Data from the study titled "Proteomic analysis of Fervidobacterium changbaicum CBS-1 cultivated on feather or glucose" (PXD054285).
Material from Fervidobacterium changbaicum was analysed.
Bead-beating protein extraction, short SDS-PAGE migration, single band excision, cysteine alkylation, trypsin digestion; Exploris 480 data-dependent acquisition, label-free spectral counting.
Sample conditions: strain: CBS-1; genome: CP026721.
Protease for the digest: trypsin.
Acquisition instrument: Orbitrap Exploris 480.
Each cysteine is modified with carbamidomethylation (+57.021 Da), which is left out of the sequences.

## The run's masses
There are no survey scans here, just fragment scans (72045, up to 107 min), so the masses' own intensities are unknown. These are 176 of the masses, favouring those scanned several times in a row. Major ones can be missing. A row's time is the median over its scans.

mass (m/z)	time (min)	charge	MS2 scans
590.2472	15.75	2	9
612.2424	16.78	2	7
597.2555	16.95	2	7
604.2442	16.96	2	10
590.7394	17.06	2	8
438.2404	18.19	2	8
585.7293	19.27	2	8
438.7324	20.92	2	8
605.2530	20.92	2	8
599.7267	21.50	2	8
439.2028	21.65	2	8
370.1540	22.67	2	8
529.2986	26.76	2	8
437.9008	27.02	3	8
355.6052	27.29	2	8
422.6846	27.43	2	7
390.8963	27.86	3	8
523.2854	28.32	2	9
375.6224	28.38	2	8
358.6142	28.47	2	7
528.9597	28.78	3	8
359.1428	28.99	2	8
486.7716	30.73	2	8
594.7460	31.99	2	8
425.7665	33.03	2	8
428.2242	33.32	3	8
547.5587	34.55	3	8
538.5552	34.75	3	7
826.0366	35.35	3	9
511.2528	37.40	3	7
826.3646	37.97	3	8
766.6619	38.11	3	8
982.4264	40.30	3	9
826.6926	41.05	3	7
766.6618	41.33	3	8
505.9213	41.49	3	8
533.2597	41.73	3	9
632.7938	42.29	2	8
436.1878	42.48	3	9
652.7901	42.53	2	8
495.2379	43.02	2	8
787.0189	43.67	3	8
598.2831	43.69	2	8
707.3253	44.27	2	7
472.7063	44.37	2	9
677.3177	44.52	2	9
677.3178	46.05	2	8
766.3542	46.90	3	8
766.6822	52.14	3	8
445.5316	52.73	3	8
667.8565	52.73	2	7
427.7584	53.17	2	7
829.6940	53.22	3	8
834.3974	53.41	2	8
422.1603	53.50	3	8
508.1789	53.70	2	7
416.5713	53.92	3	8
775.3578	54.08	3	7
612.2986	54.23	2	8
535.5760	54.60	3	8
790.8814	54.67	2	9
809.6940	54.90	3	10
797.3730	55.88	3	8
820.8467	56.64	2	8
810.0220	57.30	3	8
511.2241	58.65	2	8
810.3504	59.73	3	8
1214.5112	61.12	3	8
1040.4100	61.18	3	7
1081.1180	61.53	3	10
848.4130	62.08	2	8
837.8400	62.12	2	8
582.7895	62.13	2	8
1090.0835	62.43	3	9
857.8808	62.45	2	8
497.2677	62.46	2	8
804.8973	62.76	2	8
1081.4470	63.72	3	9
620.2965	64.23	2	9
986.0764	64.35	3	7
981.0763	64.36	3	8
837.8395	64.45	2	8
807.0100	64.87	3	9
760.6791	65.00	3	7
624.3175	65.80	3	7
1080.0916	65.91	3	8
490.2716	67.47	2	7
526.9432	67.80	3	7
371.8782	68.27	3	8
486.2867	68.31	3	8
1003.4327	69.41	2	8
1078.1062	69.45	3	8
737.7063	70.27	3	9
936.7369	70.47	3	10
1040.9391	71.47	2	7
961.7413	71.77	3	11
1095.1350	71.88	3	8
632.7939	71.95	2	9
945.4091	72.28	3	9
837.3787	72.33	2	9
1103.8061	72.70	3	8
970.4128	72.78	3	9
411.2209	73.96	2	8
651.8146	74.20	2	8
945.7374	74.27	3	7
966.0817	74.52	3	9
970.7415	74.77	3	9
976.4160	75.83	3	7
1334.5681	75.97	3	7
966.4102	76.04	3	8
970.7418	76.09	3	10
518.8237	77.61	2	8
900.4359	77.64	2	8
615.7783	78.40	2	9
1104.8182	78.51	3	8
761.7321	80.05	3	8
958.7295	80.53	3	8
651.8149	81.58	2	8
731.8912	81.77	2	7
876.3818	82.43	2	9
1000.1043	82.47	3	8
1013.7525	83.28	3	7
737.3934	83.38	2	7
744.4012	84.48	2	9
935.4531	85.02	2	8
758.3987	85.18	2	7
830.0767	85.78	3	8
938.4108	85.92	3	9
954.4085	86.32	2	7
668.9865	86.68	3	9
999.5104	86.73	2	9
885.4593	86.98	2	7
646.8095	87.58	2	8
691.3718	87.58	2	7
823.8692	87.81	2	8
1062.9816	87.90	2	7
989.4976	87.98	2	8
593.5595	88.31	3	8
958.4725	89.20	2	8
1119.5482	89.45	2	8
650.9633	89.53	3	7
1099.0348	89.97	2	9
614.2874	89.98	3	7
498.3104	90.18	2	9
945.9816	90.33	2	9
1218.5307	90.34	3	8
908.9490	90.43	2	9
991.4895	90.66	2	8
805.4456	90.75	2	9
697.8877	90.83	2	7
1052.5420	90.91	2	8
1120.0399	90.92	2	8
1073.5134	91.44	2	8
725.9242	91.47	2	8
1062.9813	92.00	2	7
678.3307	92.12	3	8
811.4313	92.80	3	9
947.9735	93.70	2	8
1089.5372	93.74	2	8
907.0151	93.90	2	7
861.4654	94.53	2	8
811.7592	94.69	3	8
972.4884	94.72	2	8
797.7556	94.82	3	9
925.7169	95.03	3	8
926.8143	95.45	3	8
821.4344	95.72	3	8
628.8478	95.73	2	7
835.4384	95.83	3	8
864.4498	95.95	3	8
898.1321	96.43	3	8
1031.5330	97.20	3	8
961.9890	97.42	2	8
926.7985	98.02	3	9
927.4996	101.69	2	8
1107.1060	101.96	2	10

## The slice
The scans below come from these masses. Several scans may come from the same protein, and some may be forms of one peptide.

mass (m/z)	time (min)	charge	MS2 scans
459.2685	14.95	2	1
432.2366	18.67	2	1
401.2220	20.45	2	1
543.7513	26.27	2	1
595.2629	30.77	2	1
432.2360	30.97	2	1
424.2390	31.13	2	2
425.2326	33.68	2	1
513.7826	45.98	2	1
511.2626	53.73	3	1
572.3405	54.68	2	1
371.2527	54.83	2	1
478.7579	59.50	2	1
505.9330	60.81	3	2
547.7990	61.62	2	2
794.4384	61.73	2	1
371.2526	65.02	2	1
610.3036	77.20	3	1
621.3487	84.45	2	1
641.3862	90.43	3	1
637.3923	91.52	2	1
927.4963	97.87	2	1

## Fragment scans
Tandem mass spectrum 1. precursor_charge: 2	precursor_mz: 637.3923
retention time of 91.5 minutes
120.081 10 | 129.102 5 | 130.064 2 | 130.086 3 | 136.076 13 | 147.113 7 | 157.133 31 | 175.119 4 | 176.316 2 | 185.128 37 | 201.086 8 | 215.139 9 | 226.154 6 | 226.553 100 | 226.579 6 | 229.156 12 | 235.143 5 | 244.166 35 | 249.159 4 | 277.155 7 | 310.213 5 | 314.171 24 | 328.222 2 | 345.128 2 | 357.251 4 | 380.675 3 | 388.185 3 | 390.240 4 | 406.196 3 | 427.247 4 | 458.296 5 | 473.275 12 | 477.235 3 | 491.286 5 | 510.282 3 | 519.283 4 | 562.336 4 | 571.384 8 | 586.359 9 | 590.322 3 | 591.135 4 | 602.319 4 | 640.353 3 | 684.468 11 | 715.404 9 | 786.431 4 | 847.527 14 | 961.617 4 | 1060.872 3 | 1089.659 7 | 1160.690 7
Match: IAELYLLTIPK (prob. 0.99)
Ion assignments:
y1-H2O: 129.102
y1-NH3: 130.086
Imm-Y: 136.076
y1: 147.113
a2: 157.133
b2: 185.128
internal-AE: 201.086
internal-LT: 215.139
y2-H2O: 226.154
y2: 244.166
internal-LY-CO: 249.159
internal-LY: 277.155
internal-LLT-H2O: 310.213
b3: 314.171
internal-LLT: 328.222
y3: 357.251
internal-ELY-H2O: 388.185
internal-LYL: 390.240
internal-ELY: 406.196
y4: 458.296
internal-AELY: 477.235
internal-YLLT: 491.286
internal-ELYL: 519.283
y5: 571.384
b5: 590.322
y6: 684.468
y7: 847.527
y9: 1089.659
y10: 1160.690

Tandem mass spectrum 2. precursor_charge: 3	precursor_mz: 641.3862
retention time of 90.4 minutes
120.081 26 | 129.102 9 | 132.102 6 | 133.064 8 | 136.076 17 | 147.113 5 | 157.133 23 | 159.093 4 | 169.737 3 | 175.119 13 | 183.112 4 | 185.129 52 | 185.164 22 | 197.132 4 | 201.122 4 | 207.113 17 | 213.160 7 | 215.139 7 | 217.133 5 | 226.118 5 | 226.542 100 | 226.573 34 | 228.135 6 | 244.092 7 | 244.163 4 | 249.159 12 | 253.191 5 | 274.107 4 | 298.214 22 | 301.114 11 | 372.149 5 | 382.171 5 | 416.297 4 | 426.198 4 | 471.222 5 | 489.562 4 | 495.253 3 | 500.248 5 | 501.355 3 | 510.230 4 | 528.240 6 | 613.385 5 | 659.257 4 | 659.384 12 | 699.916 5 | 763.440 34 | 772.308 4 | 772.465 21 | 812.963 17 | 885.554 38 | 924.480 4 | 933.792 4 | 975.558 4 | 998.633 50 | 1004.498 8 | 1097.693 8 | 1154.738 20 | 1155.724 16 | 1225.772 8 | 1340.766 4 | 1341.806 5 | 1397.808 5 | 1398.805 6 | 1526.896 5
Match: IAIVGAGDAGVILLNEIKR (prob. 0.99)
Ion assignments:
a2: 157.133
y1: 175.119
b2: 185.129
internal-IV-CO: 185.164
internal-IV: 213.160
internal-LN: 228.135
internal-NE: 244.092
b3: 298.214
internal-GAGD: 301.114
y3: 416.297
y11²⁺: 613.385
y5: 659.384
y15²⁺: 763.440
y6: 772.465
y16²⁺: 812.963
y7: 885.554
y8: 998.633
y9: 1097.693
y10: 1154.738
y11: 1225.772
y13: 1397.808
y13 isotope: 1398.805

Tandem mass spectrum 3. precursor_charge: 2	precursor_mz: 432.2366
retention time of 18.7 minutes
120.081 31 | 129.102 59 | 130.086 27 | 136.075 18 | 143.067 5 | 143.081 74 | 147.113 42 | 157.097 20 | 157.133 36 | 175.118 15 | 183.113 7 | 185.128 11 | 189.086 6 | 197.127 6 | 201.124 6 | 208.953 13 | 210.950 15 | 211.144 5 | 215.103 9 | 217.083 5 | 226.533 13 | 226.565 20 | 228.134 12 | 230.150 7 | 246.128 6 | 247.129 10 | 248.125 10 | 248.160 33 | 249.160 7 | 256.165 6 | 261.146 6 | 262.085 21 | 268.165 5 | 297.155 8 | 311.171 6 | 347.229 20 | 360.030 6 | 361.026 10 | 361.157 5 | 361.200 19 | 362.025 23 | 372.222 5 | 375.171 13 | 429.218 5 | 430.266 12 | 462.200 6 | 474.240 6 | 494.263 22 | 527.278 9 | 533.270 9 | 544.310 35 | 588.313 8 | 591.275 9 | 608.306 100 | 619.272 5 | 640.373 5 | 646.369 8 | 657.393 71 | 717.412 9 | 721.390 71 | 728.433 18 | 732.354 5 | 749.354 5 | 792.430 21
Match: AALNM[Oxidation]VTK (prob. 0.99)
Ion assignments:
y1-H2O: 129.102
y1-NH3: 130.086
b2: 143.081
y1: 147.113
internal-AL-CO: 157.133
internal-VT-H2O: 183.113
internal-AL: 185.128
internal-VT: 201.124
internal-LN: 228.134
y2-H2O: 230.150
y2: 248.160
b3: 256.165
internal-NM[Oxidation]: 262.085
y3: 347.229
internal-NM[Oxidation]V: 361.157
y6²⁺: 361.200
internal-LNM[Oxidation]: 375.171
y4-CH4SO: 430.266
internal-NM[Oxidation]VT: 462.200
internal-LNM[Oxidation]V: 474.240
y4: 494.263
y5-CH4SO: 544.310
y5-NH3: 591.275
y5: 608.306
y6-CH4SO: 657.393
y6: 721.390
y7-CH4SO: 728.433
y7: 792.430

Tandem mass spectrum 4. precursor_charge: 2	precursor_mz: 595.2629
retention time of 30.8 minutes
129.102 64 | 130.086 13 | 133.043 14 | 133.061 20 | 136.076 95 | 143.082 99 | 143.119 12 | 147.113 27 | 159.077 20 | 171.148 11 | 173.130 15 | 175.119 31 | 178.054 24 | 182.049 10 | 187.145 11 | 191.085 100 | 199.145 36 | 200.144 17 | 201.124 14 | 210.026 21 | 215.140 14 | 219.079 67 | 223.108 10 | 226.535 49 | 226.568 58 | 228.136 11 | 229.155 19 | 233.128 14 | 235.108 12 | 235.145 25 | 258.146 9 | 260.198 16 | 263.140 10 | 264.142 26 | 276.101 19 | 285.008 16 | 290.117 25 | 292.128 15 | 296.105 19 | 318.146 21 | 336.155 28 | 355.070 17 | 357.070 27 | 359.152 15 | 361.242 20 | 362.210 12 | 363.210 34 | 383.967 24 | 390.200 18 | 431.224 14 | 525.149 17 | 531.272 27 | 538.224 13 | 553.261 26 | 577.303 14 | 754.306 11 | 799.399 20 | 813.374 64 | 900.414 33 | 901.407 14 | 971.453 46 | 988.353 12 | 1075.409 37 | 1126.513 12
Match: SMASPYYNEK (prob. 0.99)
Ion assignments:
y1-H2O: 129.102
y1-NH3: 130.086
Imm-Y: 136.076
y1: 147.113
a2: 191.085
b2: 219.079
y2-H2O: 258.146
b3: 290.117
y3: 390.200
y4: 553.261
y6: 813.374
y7: 900.414
y8: 971.453

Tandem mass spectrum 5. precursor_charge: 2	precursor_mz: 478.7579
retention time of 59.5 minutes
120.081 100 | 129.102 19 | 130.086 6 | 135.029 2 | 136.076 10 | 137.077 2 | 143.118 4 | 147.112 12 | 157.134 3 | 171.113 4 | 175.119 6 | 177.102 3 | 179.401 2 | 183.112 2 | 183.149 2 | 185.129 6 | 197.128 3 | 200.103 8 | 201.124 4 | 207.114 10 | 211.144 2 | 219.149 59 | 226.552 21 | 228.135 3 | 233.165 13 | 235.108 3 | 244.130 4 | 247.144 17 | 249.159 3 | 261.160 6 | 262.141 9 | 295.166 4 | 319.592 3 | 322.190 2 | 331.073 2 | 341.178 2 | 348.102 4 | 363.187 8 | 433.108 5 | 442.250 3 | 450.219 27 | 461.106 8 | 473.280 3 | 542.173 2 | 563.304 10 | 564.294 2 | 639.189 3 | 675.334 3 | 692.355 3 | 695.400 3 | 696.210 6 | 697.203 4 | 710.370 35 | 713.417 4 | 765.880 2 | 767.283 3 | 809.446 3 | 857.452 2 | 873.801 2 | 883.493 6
Match: FVFISTDK (prob. 0.99)
Ion assignments:
Imm-F: 120.081
y1-H2O: 129.102
y1-NH3: 130.086
y1: 147.112
internal-IS-H2O: 183.112
internal-IS: 201.124
a2: 219.149
internal-FI-CO: 233.165
y2-H2O: 244.130
b2: 247.144
internal-FI: 261.160
y2: 262.141
y3: 363.187
y4: 450.219
y5: 563.304
y6-H2O: 692.355
y6: 710.370
y7: 809.446

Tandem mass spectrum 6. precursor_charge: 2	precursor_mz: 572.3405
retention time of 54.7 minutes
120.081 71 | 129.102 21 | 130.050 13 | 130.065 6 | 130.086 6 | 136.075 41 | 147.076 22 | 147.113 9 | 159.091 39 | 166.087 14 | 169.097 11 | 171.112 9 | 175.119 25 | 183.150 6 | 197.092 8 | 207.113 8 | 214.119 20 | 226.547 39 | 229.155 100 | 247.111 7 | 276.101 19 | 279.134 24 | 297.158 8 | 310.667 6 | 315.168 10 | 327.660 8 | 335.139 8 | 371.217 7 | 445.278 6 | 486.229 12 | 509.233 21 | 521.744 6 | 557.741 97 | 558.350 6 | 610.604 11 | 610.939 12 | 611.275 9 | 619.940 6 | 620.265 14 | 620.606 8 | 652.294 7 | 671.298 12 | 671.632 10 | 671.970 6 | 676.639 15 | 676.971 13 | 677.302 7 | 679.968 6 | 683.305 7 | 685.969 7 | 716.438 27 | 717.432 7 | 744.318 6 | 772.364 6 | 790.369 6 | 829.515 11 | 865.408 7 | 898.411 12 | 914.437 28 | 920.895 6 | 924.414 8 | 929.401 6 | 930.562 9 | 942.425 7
Match: VNTLGTINLAK (prob. 0.90)
Ion assignments:
y1-H2O: 129.102
y1-NH3: 130.086
y1: 147.113
b2-NH3: 197.092
b2: 214.119
b3-H2O: 297.158
b3: 315.168
y4: 445.278
y7: 716.438
y8: 829.515
y9: 930.562

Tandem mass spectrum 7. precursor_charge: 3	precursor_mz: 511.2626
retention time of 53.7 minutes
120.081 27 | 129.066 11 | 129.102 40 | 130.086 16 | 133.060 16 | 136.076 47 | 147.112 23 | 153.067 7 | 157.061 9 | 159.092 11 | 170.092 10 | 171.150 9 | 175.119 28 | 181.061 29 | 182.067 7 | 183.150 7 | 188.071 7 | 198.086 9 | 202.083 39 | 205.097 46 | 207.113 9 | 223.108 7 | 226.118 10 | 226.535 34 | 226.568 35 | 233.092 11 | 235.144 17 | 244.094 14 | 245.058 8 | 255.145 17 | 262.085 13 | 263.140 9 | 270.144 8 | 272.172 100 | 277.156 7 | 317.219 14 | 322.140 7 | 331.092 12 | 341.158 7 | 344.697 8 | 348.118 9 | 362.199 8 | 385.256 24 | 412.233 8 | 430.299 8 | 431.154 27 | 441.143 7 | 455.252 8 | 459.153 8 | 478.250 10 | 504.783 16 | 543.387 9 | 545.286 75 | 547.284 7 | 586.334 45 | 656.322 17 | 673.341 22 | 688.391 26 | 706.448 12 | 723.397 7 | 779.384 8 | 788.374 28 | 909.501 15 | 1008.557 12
Match: NM[Oxidation]YVVSVHPGWVK (prob. 0.99)
Ion assignments:
y1-H2O: 129.102
y1-NH3: 130.086
Imm-Y: 136.076
y1: 147.112
Imm-W: 159.092
b2-CH4SO: 198.086
b2-NH3: 245.058
b2: 262.085
y6²⁺: 362.199
y8²⁺: 455.252
y9²⁺: 504.783
y5: 586.334
y6: 723.397
y9: 1008.557

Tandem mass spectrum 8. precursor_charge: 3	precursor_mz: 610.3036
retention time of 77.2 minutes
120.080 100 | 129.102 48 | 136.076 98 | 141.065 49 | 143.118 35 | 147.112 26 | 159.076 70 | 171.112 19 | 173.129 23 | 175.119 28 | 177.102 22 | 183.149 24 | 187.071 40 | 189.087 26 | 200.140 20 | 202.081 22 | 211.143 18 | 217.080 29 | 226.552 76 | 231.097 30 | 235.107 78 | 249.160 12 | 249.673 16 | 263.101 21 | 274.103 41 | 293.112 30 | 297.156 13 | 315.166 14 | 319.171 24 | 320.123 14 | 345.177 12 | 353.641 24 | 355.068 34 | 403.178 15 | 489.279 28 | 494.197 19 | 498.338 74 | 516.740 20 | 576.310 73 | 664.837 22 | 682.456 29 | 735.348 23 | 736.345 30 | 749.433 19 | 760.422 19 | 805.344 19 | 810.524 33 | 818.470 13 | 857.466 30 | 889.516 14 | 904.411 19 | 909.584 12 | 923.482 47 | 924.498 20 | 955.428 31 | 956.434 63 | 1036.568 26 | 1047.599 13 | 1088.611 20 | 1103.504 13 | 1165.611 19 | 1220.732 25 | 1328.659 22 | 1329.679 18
Match: GENSIYEIYNELKEK (prob. 0.99)
Ion assignments:
y1-H2O: 129.102
Imm-Y: 136.076
y1: 147.112
a2: 159.076
b2: 187.071
y10²⁺: 664.837
y6: 760.422
y7: 923.482
y8: 1036.568
y9: 1165.611
y10: 1328.659
Probable second peptide in the scan: IPGSDHPDVVQALPLLR [z=3] - y1 175.119, b2 211.143, y4 498.338, y6 682.456, y8 909.584, y11 1220.732, b13 1329.679

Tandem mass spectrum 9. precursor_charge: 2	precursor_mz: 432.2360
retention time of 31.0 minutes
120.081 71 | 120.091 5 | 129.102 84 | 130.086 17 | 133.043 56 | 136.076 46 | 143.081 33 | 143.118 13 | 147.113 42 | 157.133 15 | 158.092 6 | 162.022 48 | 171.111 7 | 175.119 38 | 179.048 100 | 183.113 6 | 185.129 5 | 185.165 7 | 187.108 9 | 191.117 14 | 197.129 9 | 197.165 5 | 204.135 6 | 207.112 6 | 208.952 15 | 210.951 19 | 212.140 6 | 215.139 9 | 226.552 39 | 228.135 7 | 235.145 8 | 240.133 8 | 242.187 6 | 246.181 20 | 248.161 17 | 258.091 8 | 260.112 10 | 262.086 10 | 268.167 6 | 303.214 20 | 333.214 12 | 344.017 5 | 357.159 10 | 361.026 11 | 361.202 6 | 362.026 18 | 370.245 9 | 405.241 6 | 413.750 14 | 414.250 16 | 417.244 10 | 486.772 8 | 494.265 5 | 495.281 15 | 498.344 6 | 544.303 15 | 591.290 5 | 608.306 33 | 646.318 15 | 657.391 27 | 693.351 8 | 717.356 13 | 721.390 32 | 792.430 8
Same precursor as scan 3, but 12 min later. The peaks in common include scan 3's b2, y1, y2, y4, y5, y6, y6²⁺ and y7.
Match: AALNM[Oxidation]VTK (prob. 0.99)
Ion assignments:
y1-H2O: 129.102
y1-NH3: 130.086
b2: 143.081
y1: 147.113
y2: 248.161
y6²⁺: 361.202
y4: 494.265
y5: 608.306
y6-CH4SO: 657.391
b7: 717.356
y6: 721.390
y7: 792.430

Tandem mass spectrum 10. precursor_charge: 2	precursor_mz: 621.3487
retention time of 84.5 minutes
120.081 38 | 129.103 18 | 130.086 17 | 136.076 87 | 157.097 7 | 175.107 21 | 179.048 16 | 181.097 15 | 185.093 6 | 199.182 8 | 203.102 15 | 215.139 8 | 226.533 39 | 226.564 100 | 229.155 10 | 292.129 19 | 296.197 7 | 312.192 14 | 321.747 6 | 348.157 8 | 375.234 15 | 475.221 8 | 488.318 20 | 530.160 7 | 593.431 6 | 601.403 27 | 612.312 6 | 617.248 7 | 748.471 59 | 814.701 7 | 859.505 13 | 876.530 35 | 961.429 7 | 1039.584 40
Match: TTYQFLLSIR (prob. 0.99)
Ion assignments:
Imm-F: 120.081
Imm-Y: 136.076
a2: 175.107
b2-H2O: 185.093
b2: 203.102
internal-YQ: 292.129
b3-H2O: 348.157
y3: 375.234
y4: 488.318
y5: 601.403
y6: 748.471
y7-NH3: 859.505
y7: 876.530
y8: 1039.584

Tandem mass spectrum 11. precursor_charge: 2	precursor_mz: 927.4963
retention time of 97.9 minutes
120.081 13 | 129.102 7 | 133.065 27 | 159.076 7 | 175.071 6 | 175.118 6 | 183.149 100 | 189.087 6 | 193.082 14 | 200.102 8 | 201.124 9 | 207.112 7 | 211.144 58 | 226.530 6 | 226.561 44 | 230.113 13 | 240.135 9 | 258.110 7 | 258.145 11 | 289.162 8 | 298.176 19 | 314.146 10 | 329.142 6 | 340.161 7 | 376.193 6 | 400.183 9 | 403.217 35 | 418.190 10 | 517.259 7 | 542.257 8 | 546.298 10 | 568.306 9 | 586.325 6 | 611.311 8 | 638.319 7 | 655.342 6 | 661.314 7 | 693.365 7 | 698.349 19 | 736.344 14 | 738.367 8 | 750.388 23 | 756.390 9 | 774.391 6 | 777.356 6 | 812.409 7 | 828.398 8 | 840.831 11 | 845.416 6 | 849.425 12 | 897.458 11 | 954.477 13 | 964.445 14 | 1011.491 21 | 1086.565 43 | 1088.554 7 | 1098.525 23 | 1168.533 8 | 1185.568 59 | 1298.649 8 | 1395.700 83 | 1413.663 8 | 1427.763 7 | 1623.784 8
Match: AQNLDLIPVIADVTDEK (prob. 0.90)
Ion assignments:
y1-H2O: 129.102
b2: 200.102
y2-H2O: 258.145
b3: 314.146
b5: 542.257
b6-NH3: 638.319
b6: 655.342
y7: 777.356
y10: 1086.565
y13: 1427.763

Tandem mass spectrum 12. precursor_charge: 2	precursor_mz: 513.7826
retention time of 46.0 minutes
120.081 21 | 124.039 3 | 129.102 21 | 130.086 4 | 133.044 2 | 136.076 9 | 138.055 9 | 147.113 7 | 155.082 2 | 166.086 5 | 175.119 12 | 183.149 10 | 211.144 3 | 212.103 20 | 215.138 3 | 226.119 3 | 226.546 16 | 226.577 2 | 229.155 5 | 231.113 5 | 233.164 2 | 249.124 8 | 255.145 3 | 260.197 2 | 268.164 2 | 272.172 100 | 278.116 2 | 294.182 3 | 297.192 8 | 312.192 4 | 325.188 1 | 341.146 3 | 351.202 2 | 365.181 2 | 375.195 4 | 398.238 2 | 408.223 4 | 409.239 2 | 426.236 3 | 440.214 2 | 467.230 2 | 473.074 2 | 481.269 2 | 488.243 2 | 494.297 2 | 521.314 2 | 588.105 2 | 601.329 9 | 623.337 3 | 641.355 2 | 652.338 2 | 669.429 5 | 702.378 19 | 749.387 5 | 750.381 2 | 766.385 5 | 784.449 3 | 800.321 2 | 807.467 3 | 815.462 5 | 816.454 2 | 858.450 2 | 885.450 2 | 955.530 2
Match: GGPLTITDPR (prob. 0.99)
Ion assignments:
internal-GP: 155.082
y1: 175.119
internal-PL-CO: 183.149
internal-PL: 211.144
b3: 212.103
internal-LT: 215.138
y2-NH3: 255.145
internal-GPL: 268.164
y2: 272.172
internal-PLT-H2O: 294.182
a4: 297.192
internal-PLT: 312.192
b4: 325.188
a5: 398.238
b5-H2O: 408.223
b5: 426.236
y4: 488.243
y5: 601.329
internal-PLTITD: 641.355
y6: 702.378
y7: 815.462

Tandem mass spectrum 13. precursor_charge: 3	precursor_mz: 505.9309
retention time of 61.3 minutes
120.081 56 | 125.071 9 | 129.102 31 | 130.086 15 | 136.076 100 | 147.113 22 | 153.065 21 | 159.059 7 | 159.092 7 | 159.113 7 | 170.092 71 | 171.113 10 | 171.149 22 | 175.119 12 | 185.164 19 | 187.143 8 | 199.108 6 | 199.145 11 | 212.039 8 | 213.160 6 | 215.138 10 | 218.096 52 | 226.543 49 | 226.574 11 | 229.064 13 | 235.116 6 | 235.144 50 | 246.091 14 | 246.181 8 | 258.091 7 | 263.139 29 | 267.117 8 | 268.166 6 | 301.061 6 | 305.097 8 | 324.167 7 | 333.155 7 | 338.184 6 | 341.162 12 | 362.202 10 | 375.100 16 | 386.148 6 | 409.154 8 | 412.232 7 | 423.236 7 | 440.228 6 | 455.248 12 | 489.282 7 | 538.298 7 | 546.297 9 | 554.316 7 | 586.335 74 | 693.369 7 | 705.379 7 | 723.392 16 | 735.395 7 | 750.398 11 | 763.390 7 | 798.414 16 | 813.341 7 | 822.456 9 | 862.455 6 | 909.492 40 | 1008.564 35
Compared with scan 7, this peptide measures about 16.00 Da lighter. Recurring here: scan 7's y1, y5, y6, y6²⁺, y8²⁺ and y9. Moved by the same mass: that scan's b2 to 246.091.
Match: NMYVVSVHPGWVK (prob. 0.99)
Ion assignments:
y1-H2O: 129.102
y1-NH3: 130.086
Imm-Y: 136.076
y1: 147.113
Imm-W: 159.092
internal-VV-CO: 171.149
internal-VV: 199.145
a2: 218.096
b2-NH3: 229.064
internal-YV-CO: 235.144
b2: 246.091
y2: 246.181
internal-YV: 263.139
internal-SVH: 324.167
internal-PGW: 341.162
y6²⁺: 362.202
b3: 409.154
internal-VSVH: 423.236
internal-PGWV: 440.228
y8²⁺: 455.248
y4: 489.282
y10²⁺: 554.316
y5: 586.335
y6: 723.392
y7: 822.456
y8: 909.492
y9: 1008.564

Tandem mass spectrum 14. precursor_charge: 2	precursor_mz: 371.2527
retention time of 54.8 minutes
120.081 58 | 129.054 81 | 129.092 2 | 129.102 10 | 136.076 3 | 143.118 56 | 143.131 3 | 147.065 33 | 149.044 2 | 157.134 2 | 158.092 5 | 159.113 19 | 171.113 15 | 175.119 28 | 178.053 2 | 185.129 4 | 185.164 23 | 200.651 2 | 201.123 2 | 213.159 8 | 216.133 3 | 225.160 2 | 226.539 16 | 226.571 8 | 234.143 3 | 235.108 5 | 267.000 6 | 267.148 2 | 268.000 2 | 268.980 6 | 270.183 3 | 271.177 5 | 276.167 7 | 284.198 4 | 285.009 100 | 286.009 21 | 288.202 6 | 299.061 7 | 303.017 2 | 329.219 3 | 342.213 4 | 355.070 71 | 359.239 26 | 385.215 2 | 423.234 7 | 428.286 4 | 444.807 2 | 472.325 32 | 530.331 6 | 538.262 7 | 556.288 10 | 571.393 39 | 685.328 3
Match: GLILLGR (prob. 0.40)
Ion assignments:
a2: 143.118
y1-NH3: 158.092
b2: 171.113
y1: 175.119
b3: 284.198
y5: 571.393
Probable second peptide in the scan: SKIVFDFTR [z=3] - b2 216.133, y2 276.167, b3 329.219, y3 423.234, b4 428.286, y4 538.262, y5 685.328

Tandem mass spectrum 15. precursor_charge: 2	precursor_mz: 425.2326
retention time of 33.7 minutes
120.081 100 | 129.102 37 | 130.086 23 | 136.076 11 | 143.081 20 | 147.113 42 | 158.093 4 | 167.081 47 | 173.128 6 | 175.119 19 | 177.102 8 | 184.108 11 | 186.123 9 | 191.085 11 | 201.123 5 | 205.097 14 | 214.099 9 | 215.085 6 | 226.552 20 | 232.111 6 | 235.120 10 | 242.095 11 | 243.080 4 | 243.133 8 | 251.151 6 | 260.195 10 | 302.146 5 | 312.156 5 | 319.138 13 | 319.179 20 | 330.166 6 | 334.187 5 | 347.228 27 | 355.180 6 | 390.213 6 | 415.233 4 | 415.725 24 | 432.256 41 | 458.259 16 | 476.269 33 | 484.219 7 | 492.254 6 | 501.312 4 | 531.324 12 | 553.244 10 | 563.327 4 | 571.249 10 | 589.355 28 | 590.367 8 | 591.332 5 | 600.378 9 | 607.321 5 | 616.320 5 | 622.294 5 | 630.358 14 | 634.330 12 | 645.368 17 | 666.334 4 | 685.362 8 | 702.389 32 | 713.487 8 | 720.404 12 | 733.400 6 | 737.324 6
Match: FGNVIGSR (prob. 0.99)
Ion assignments:
Imm-F: 120.081
y1-NH3: 158.093
y1: 175.119
a2: 177.102
b2: 205.097
y3-NH3: 302.146
b3: 319.138
y4-NH3: 415.233
y4: 432.256
y5: 531.324
y6: 645.368
y7-NH3: 685.362
y7: 702.389

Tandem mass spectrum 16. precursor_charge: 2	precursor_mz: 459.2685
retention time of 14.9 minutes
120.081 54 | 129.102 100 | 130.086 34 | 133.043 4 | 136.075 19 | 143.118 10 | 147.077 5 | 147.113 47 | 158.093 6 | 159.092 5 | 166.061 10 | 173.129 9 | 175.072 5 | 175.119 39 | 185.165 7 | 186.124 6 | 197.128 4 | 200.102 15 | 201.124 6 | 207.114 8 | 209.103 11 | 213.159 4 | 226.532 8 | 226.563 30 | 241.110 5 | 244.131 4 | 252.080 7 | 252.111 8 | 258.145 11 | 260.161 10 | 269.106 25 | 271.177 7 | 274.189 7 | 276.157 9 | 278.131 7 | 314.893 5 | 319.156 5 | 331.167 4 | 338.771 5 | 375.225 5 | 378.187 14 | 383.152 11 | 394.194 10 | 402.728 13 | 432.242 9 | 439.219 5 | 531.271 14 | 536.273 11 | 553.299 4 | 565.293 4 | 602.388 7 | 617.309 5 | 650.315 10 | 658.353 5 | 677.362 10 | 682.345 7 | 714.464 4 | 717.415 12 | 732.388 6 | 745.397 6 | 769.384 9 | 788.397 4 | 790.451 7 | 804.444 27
Match: ISDKVVEK (prob. 0.95)
Ion assignments:
y1-H2O: 129.102
y1-NH3: 130.086
y1: 147.113
a2: 173.129
b2: 201.124
y2-H2O: 258.145
y2: 276.157
y3: 375.225
y7²⁺: 402.728
y5: 602.388
y6: 717.415
y7: 804.444

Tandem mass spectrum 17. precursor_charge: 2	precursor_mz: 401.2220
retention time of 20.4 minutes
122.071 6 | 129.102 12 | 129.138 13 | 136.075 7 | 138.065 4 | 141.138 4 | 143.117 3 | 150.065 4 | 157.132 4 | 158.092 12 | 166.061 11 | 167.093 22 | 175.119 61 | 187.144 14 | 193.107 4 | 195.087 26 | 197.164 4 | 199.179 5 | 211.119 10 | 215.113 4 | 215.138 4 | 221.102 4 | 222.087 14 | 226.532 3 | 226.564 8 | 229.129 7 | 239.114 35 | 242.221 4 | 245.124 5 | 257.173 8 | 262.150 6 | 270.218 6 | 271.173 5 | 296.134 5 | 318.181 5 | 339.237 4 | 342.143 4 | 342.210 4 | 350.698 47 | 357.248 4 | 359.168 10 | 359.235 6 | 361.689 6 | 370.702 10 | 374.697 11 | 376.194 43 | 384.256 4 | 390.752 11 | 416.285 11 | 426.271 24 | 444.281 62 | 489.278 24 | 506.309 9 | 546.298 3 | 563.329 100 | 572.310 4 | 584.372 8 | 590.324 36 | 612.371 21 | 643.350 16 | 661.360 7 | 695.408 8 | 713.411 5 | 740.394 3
Match: THGFLAR (prob. 0.99)
Ion assignments:
y1-NH3: 158.092
y1: 175.119
a2: 211.119
b2-H2O: 221.102
y2-NH3: 229.129
b2: 239.114
b3: 296.134
internal-GFL: 318.181
y3-NH3: 342.210
y6²⁺: 350.698
y3: 359.235
y4-NH3: 489.278
y4: 506.309
y5-NH3: 546.298
y5: 563.329

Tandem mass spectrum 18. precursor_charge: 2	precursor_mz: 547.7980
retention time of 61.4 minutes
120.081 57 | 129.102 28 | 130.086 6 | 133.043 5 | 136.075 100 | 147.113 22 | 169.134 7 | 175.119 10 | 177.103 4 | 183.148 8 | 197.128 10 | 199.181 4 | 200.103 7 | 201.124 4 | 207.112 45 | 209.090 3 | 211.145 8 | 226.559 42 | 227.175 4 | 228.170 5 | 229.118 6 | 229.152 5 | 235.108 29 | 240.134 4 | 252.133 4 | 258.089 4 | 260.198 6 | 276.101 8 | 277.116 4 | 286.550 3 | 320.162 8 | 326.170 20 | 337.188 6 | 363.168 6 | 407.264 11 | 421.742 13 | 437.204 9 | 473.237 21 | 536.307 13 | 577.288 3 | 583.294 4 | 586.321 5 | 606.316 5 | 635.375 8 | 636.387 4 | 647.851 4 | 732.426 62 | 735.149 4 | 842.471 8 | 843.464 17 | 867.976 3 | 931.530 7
Match: YAQPVEFLK (prob. 0.99)
Ion assignments:
Imm-F: 120.081
y1-H2O: 129.102
y1-NH3: 130.086
Imm-Y: 136.075
y1: 147.113
internal-PV-CO: 169.134
internal-PV: 197.128
internal-AQ: 200.103
internal-VE-CO: 201.124
a2: 207.112
internal-VE: 229.118
b2: 235.108
y2: 260.198
internal-EF: 277.116
internal-PVE: 326.170
b3: 363.168
y3: 407.264
y7-H2O²⁺: 421.742
internal-PVEF: 473.237
y4: 536.307
internal-PVEFL: 586.321
y5: 635.375
y6: 732.426
y7-H2O: 842.471
y7-NH3: 843.464
y8: 931.530

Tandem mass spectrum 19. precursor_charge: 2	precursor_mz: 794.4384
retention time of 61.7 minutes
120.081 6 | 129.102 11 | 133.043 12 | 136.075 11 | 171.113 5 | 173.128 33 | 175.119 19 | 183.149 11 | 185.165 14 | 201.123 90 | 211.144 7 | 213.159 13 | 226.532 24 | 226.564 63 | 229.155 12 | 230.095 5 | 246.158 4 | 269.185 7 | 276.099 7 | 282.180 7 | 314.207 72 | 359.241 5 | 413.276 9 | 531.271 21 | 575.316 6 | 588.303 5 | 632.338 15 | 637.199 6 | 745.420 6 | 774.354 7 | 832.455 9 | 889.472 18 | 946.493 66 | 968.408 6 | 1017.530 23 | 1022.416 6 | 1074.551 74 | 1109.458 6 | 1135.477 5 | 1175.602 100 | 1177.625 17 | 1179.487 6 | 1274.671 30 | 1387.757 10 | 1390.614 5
Match: TVLVTGAGGSIGSEIAR (prob. 0.99)
Ion assignments:
internal-IG: 171.113
a2: 173.128
y1: 175.119
internal-VL-CO: 185.165
b2: 201.123
internal-VL: 213.159
y2: 246.158
b3: 314.207
y3: 359.241
b4: 413.276
y5: 575.316
y13²⁺: 588.303
y6: 632.338
y7: 745.420
y8: 832.455
y9: 889.472
y10: 946.493
y11: 1017.530
y12: 1074.551
y13: 1175.602
y14: 1274.671
y15: 1387.757

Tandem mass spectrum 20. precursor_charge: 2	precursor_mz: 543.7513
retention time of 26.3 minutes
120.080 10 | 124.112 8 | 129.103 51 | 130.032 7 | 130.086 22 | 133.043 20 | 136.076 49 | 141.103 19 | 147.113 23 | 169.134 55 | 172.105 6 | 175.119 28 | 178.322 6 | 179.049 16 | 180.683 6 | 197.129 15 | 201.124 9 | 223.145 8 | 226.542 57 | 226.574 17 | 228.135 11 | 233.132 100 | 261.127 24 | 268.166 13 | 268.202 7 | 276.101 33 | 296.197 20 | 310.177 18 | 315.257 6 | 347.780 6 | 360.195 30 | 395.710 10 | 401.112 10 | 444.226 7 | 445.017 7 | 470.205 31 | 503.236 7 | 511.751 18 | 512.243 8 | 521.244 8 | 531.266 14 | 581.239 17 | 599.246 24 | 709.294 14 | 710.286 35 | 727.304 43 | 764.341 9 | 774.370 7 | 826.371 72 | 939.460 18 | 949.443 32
Match: M[Oxidation]LVQECYK (prob. 0.99)
Ion assignments:
y1-H2O: 129.103
y1-NH3: 130.086
Imm-C(cam): 133.043
Imm-Y: 136.076
y1: 147.113
b2-CH4SO: 197.129
internal-VQ: 228.135
a2: 233.132
b2: 261.127
b3-CH4SO: 296.197
y2: 310.177
b3: 360.195
y3: 470.205
prec-CH4SO²⁺: 511.751
y4-H2O: 581.239
y4: 599.246
y5-H2O: 709.294
y5-NH3: 710.286
y5: 727.304
y6: 826.371
y7: 939.460

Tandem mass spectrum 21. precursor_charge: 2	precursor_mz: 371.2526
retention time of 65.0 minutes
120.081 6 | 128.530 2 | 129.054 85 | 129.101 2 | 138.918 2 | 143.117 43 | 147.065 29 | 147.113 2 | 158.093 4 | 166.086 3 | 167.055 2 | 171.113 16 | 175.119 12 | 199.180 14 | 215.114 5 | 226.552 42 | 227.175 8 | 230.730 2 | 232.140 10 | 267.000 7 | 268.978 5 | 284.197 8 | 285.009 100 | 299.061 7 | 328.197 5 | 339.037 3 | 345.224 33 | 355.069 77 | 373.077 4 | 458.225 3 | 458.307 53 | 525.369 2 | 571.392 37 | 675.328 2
Match: GLILLGR (prob. 0.99)
Ion assignments:
a2: 143.117
y1-NH3: 158.093
b2: 171.113
y1: 175.119
y2-NH3: 215.114
y2: 232.140
b3: 284.197
y3-NH3: 328.197
y3: 345.224
y4: 458.307
y5: 571.392

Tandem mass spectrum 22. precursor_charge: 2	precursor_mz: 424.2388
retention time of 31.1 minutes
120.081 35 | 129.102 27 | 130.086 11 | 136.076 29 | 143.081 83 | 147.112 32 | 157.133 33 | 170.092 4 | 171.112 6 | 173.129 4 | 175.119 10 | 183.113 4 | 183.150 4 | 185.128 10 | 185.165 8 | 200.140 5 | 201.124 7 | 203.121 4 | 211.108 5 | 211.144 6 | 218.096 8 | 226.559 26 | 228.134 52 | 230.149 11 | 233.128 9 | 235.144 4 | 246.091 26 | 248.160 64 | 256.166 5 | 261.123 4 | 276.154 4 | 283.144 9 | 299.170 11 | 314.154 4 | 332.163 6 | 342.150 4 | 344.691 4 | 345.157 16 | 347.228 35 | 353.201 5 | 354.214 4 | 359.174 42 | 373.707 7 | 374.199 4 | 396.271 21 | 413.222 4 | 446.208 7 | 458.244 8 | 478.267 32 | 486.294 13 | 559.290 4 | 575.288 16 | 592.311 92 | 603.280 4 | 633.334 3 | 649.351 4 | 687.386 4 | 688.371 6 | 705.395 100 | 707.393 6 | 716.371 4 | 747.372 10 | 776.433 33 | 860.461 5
Against scan 9, the neutral mass is about 15.99 Da lighter. Shared peaks include that scan's b2, y1 and y2. Moved by the same mass, divided by the ion's charge: that scan's y4 to 478.267, y5 to 592.311, y6 to 705.395, y6²⁺ to 353.201, y7 to 776.433.
Match: AALNMVTK (prob. 0.99)
Ion assignments:
y1-H2O: 129.102
y1-NH3: 130.086
b2: 143.081
y1: 147.112
internal-AL-CO: 157.133
internal-VT-CO: 173.129
internal-VT-H2O: 183.113
internal-AL: 185.128
internal-LN-CO: 200.140
internal-VT: 201.124
internal-NM-CO: 218.096
internal-LN: 228.134
y2-H2O: 230.149
internal-NM: 246.091
y2: 248.160
b3: 256.166
internal-ALN: 299.170
internal-MVT-H2O: 314.154
internal-MVT: 332.163
y6-NH3²⁺: 344.691
internal-NMV: 345.157
y3: 347.228
y6²⁺: 353.201
internal-LNM: 359.174
internal-NMVT: 446.208
internal-LNMV: 458.244
y4: 478.267
y5-NH3: 575.288
y5: 592.311
y6-H2O: 687.386
y6-NH3: 688.371
y6: 705.395
y7: 776.433

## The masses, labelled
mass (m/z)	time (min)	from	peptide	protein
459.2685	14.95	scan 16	ISDKVVEK	Polysaccharide biosynthesis protein (A0AAE5XDH3)
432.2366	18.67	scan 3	AALNM[Oxidation]VTK	Short-chain dehydrogenase (A0AAE5XAP9)
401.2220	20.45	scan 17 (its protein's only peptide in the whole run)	THGFLAR	rpmH (rests on one peptide)
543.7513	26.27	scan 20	M[Oxidation]LVQECYK	Short-chain dehydrogenase (A0AAE5XAP9)
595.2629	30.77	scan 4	SMASPYYNEK	-
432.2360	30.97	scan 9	AALNM[Oxidation]VTK	Short-chain dehydrogenase (A0AAE5XAP9)
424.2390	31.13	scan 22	AALNMVTK	Short-chain dehydrogenase (A0AAE5XAP9)
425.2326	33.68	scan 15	FGNVIGSR	Polysaccharide biosynthesis protein (A0AAE5XDH3)
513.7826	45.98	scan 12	GGPLTITDPR	Polysaccharide biosynthesis protein (A0AAE5XDH3)
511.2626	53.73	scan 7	NM[Oxidation]YVVSVHPGWVK	Short-chain dehydrogenase (A0AAE5XAP9)
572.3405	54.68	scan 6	VNTLGTINLAK	Polysaccharide biosynthesis protein (A0AAE5XDH3)
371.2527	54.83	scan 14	GLILLGR (only a guess)	Polysaccharide biosynthesis protein (A0AAE5XDH3), if the peptide is right
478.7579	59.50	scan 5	FVFISTDK	Polysaccharide biosynthesis protein (A0AAE5XDH3)
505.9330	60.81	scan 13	NMYVVSVHPGWVK	Short-chain dehydrogenase (A0AAE5XAP9)
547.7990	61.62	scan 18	YAQPVEFLK	Polysaccharide biosynthesis protein (A0AAE5XDH3)
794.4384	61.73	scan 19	TVLVTGAGGSIGSEIAR	Polysaccharide biosynthesis protein (A0AAE5XDH3)
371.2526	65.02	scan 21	GLILLGR	Polysaccharide biosynthesis protein (A0AAE5XDH3)
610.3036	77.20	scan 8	GENSIYEIYNELKEK	Polysaccharide biosynthesis protein (A0AAE5XDH3)
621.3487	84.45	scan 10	TTYQFLLSIR	Polysaccharide biosynthesis protein (A0AAE5XDH3)
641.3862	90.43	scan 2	IAIVGAGDAGVILLNEIKR	Polysaccharide biosynthesis protein (A0AAE5XDH3)
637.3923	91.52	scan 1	IAELYLLTIPK	Polysaccharide biosynthesis protein (A0AAE5XDH3)
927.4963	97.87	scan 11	AQNLDLIPVIADVTDEK	Polysaccharide biosynthesis protein (A0AAE5XDH3)

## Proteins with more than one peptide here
- Scans 1, 2, 5, 6, 8, 10, 11, 12, 15, 16, 18, 19 and 21: 13 peptides of Polysaccharide biosynthesis protein (CBS1_08365, A0AAE5XDH3). These scans cover residues 90-98, 143-152, 159-177, 237-244, 296-312, 321-359, 395-405, 415-422, 436-446, 457-464 and 478-487 of its 625 residues. Scan 14 may belong here too.
- Scans 3, 7, 9, 13, 20 and 22: 3 peptides of Short-chain dehydrogenase (CBS1_04920, A0AAE5XAP9). These scans cover residues 102-109, 145-152 and 160-172 of its 214 residues.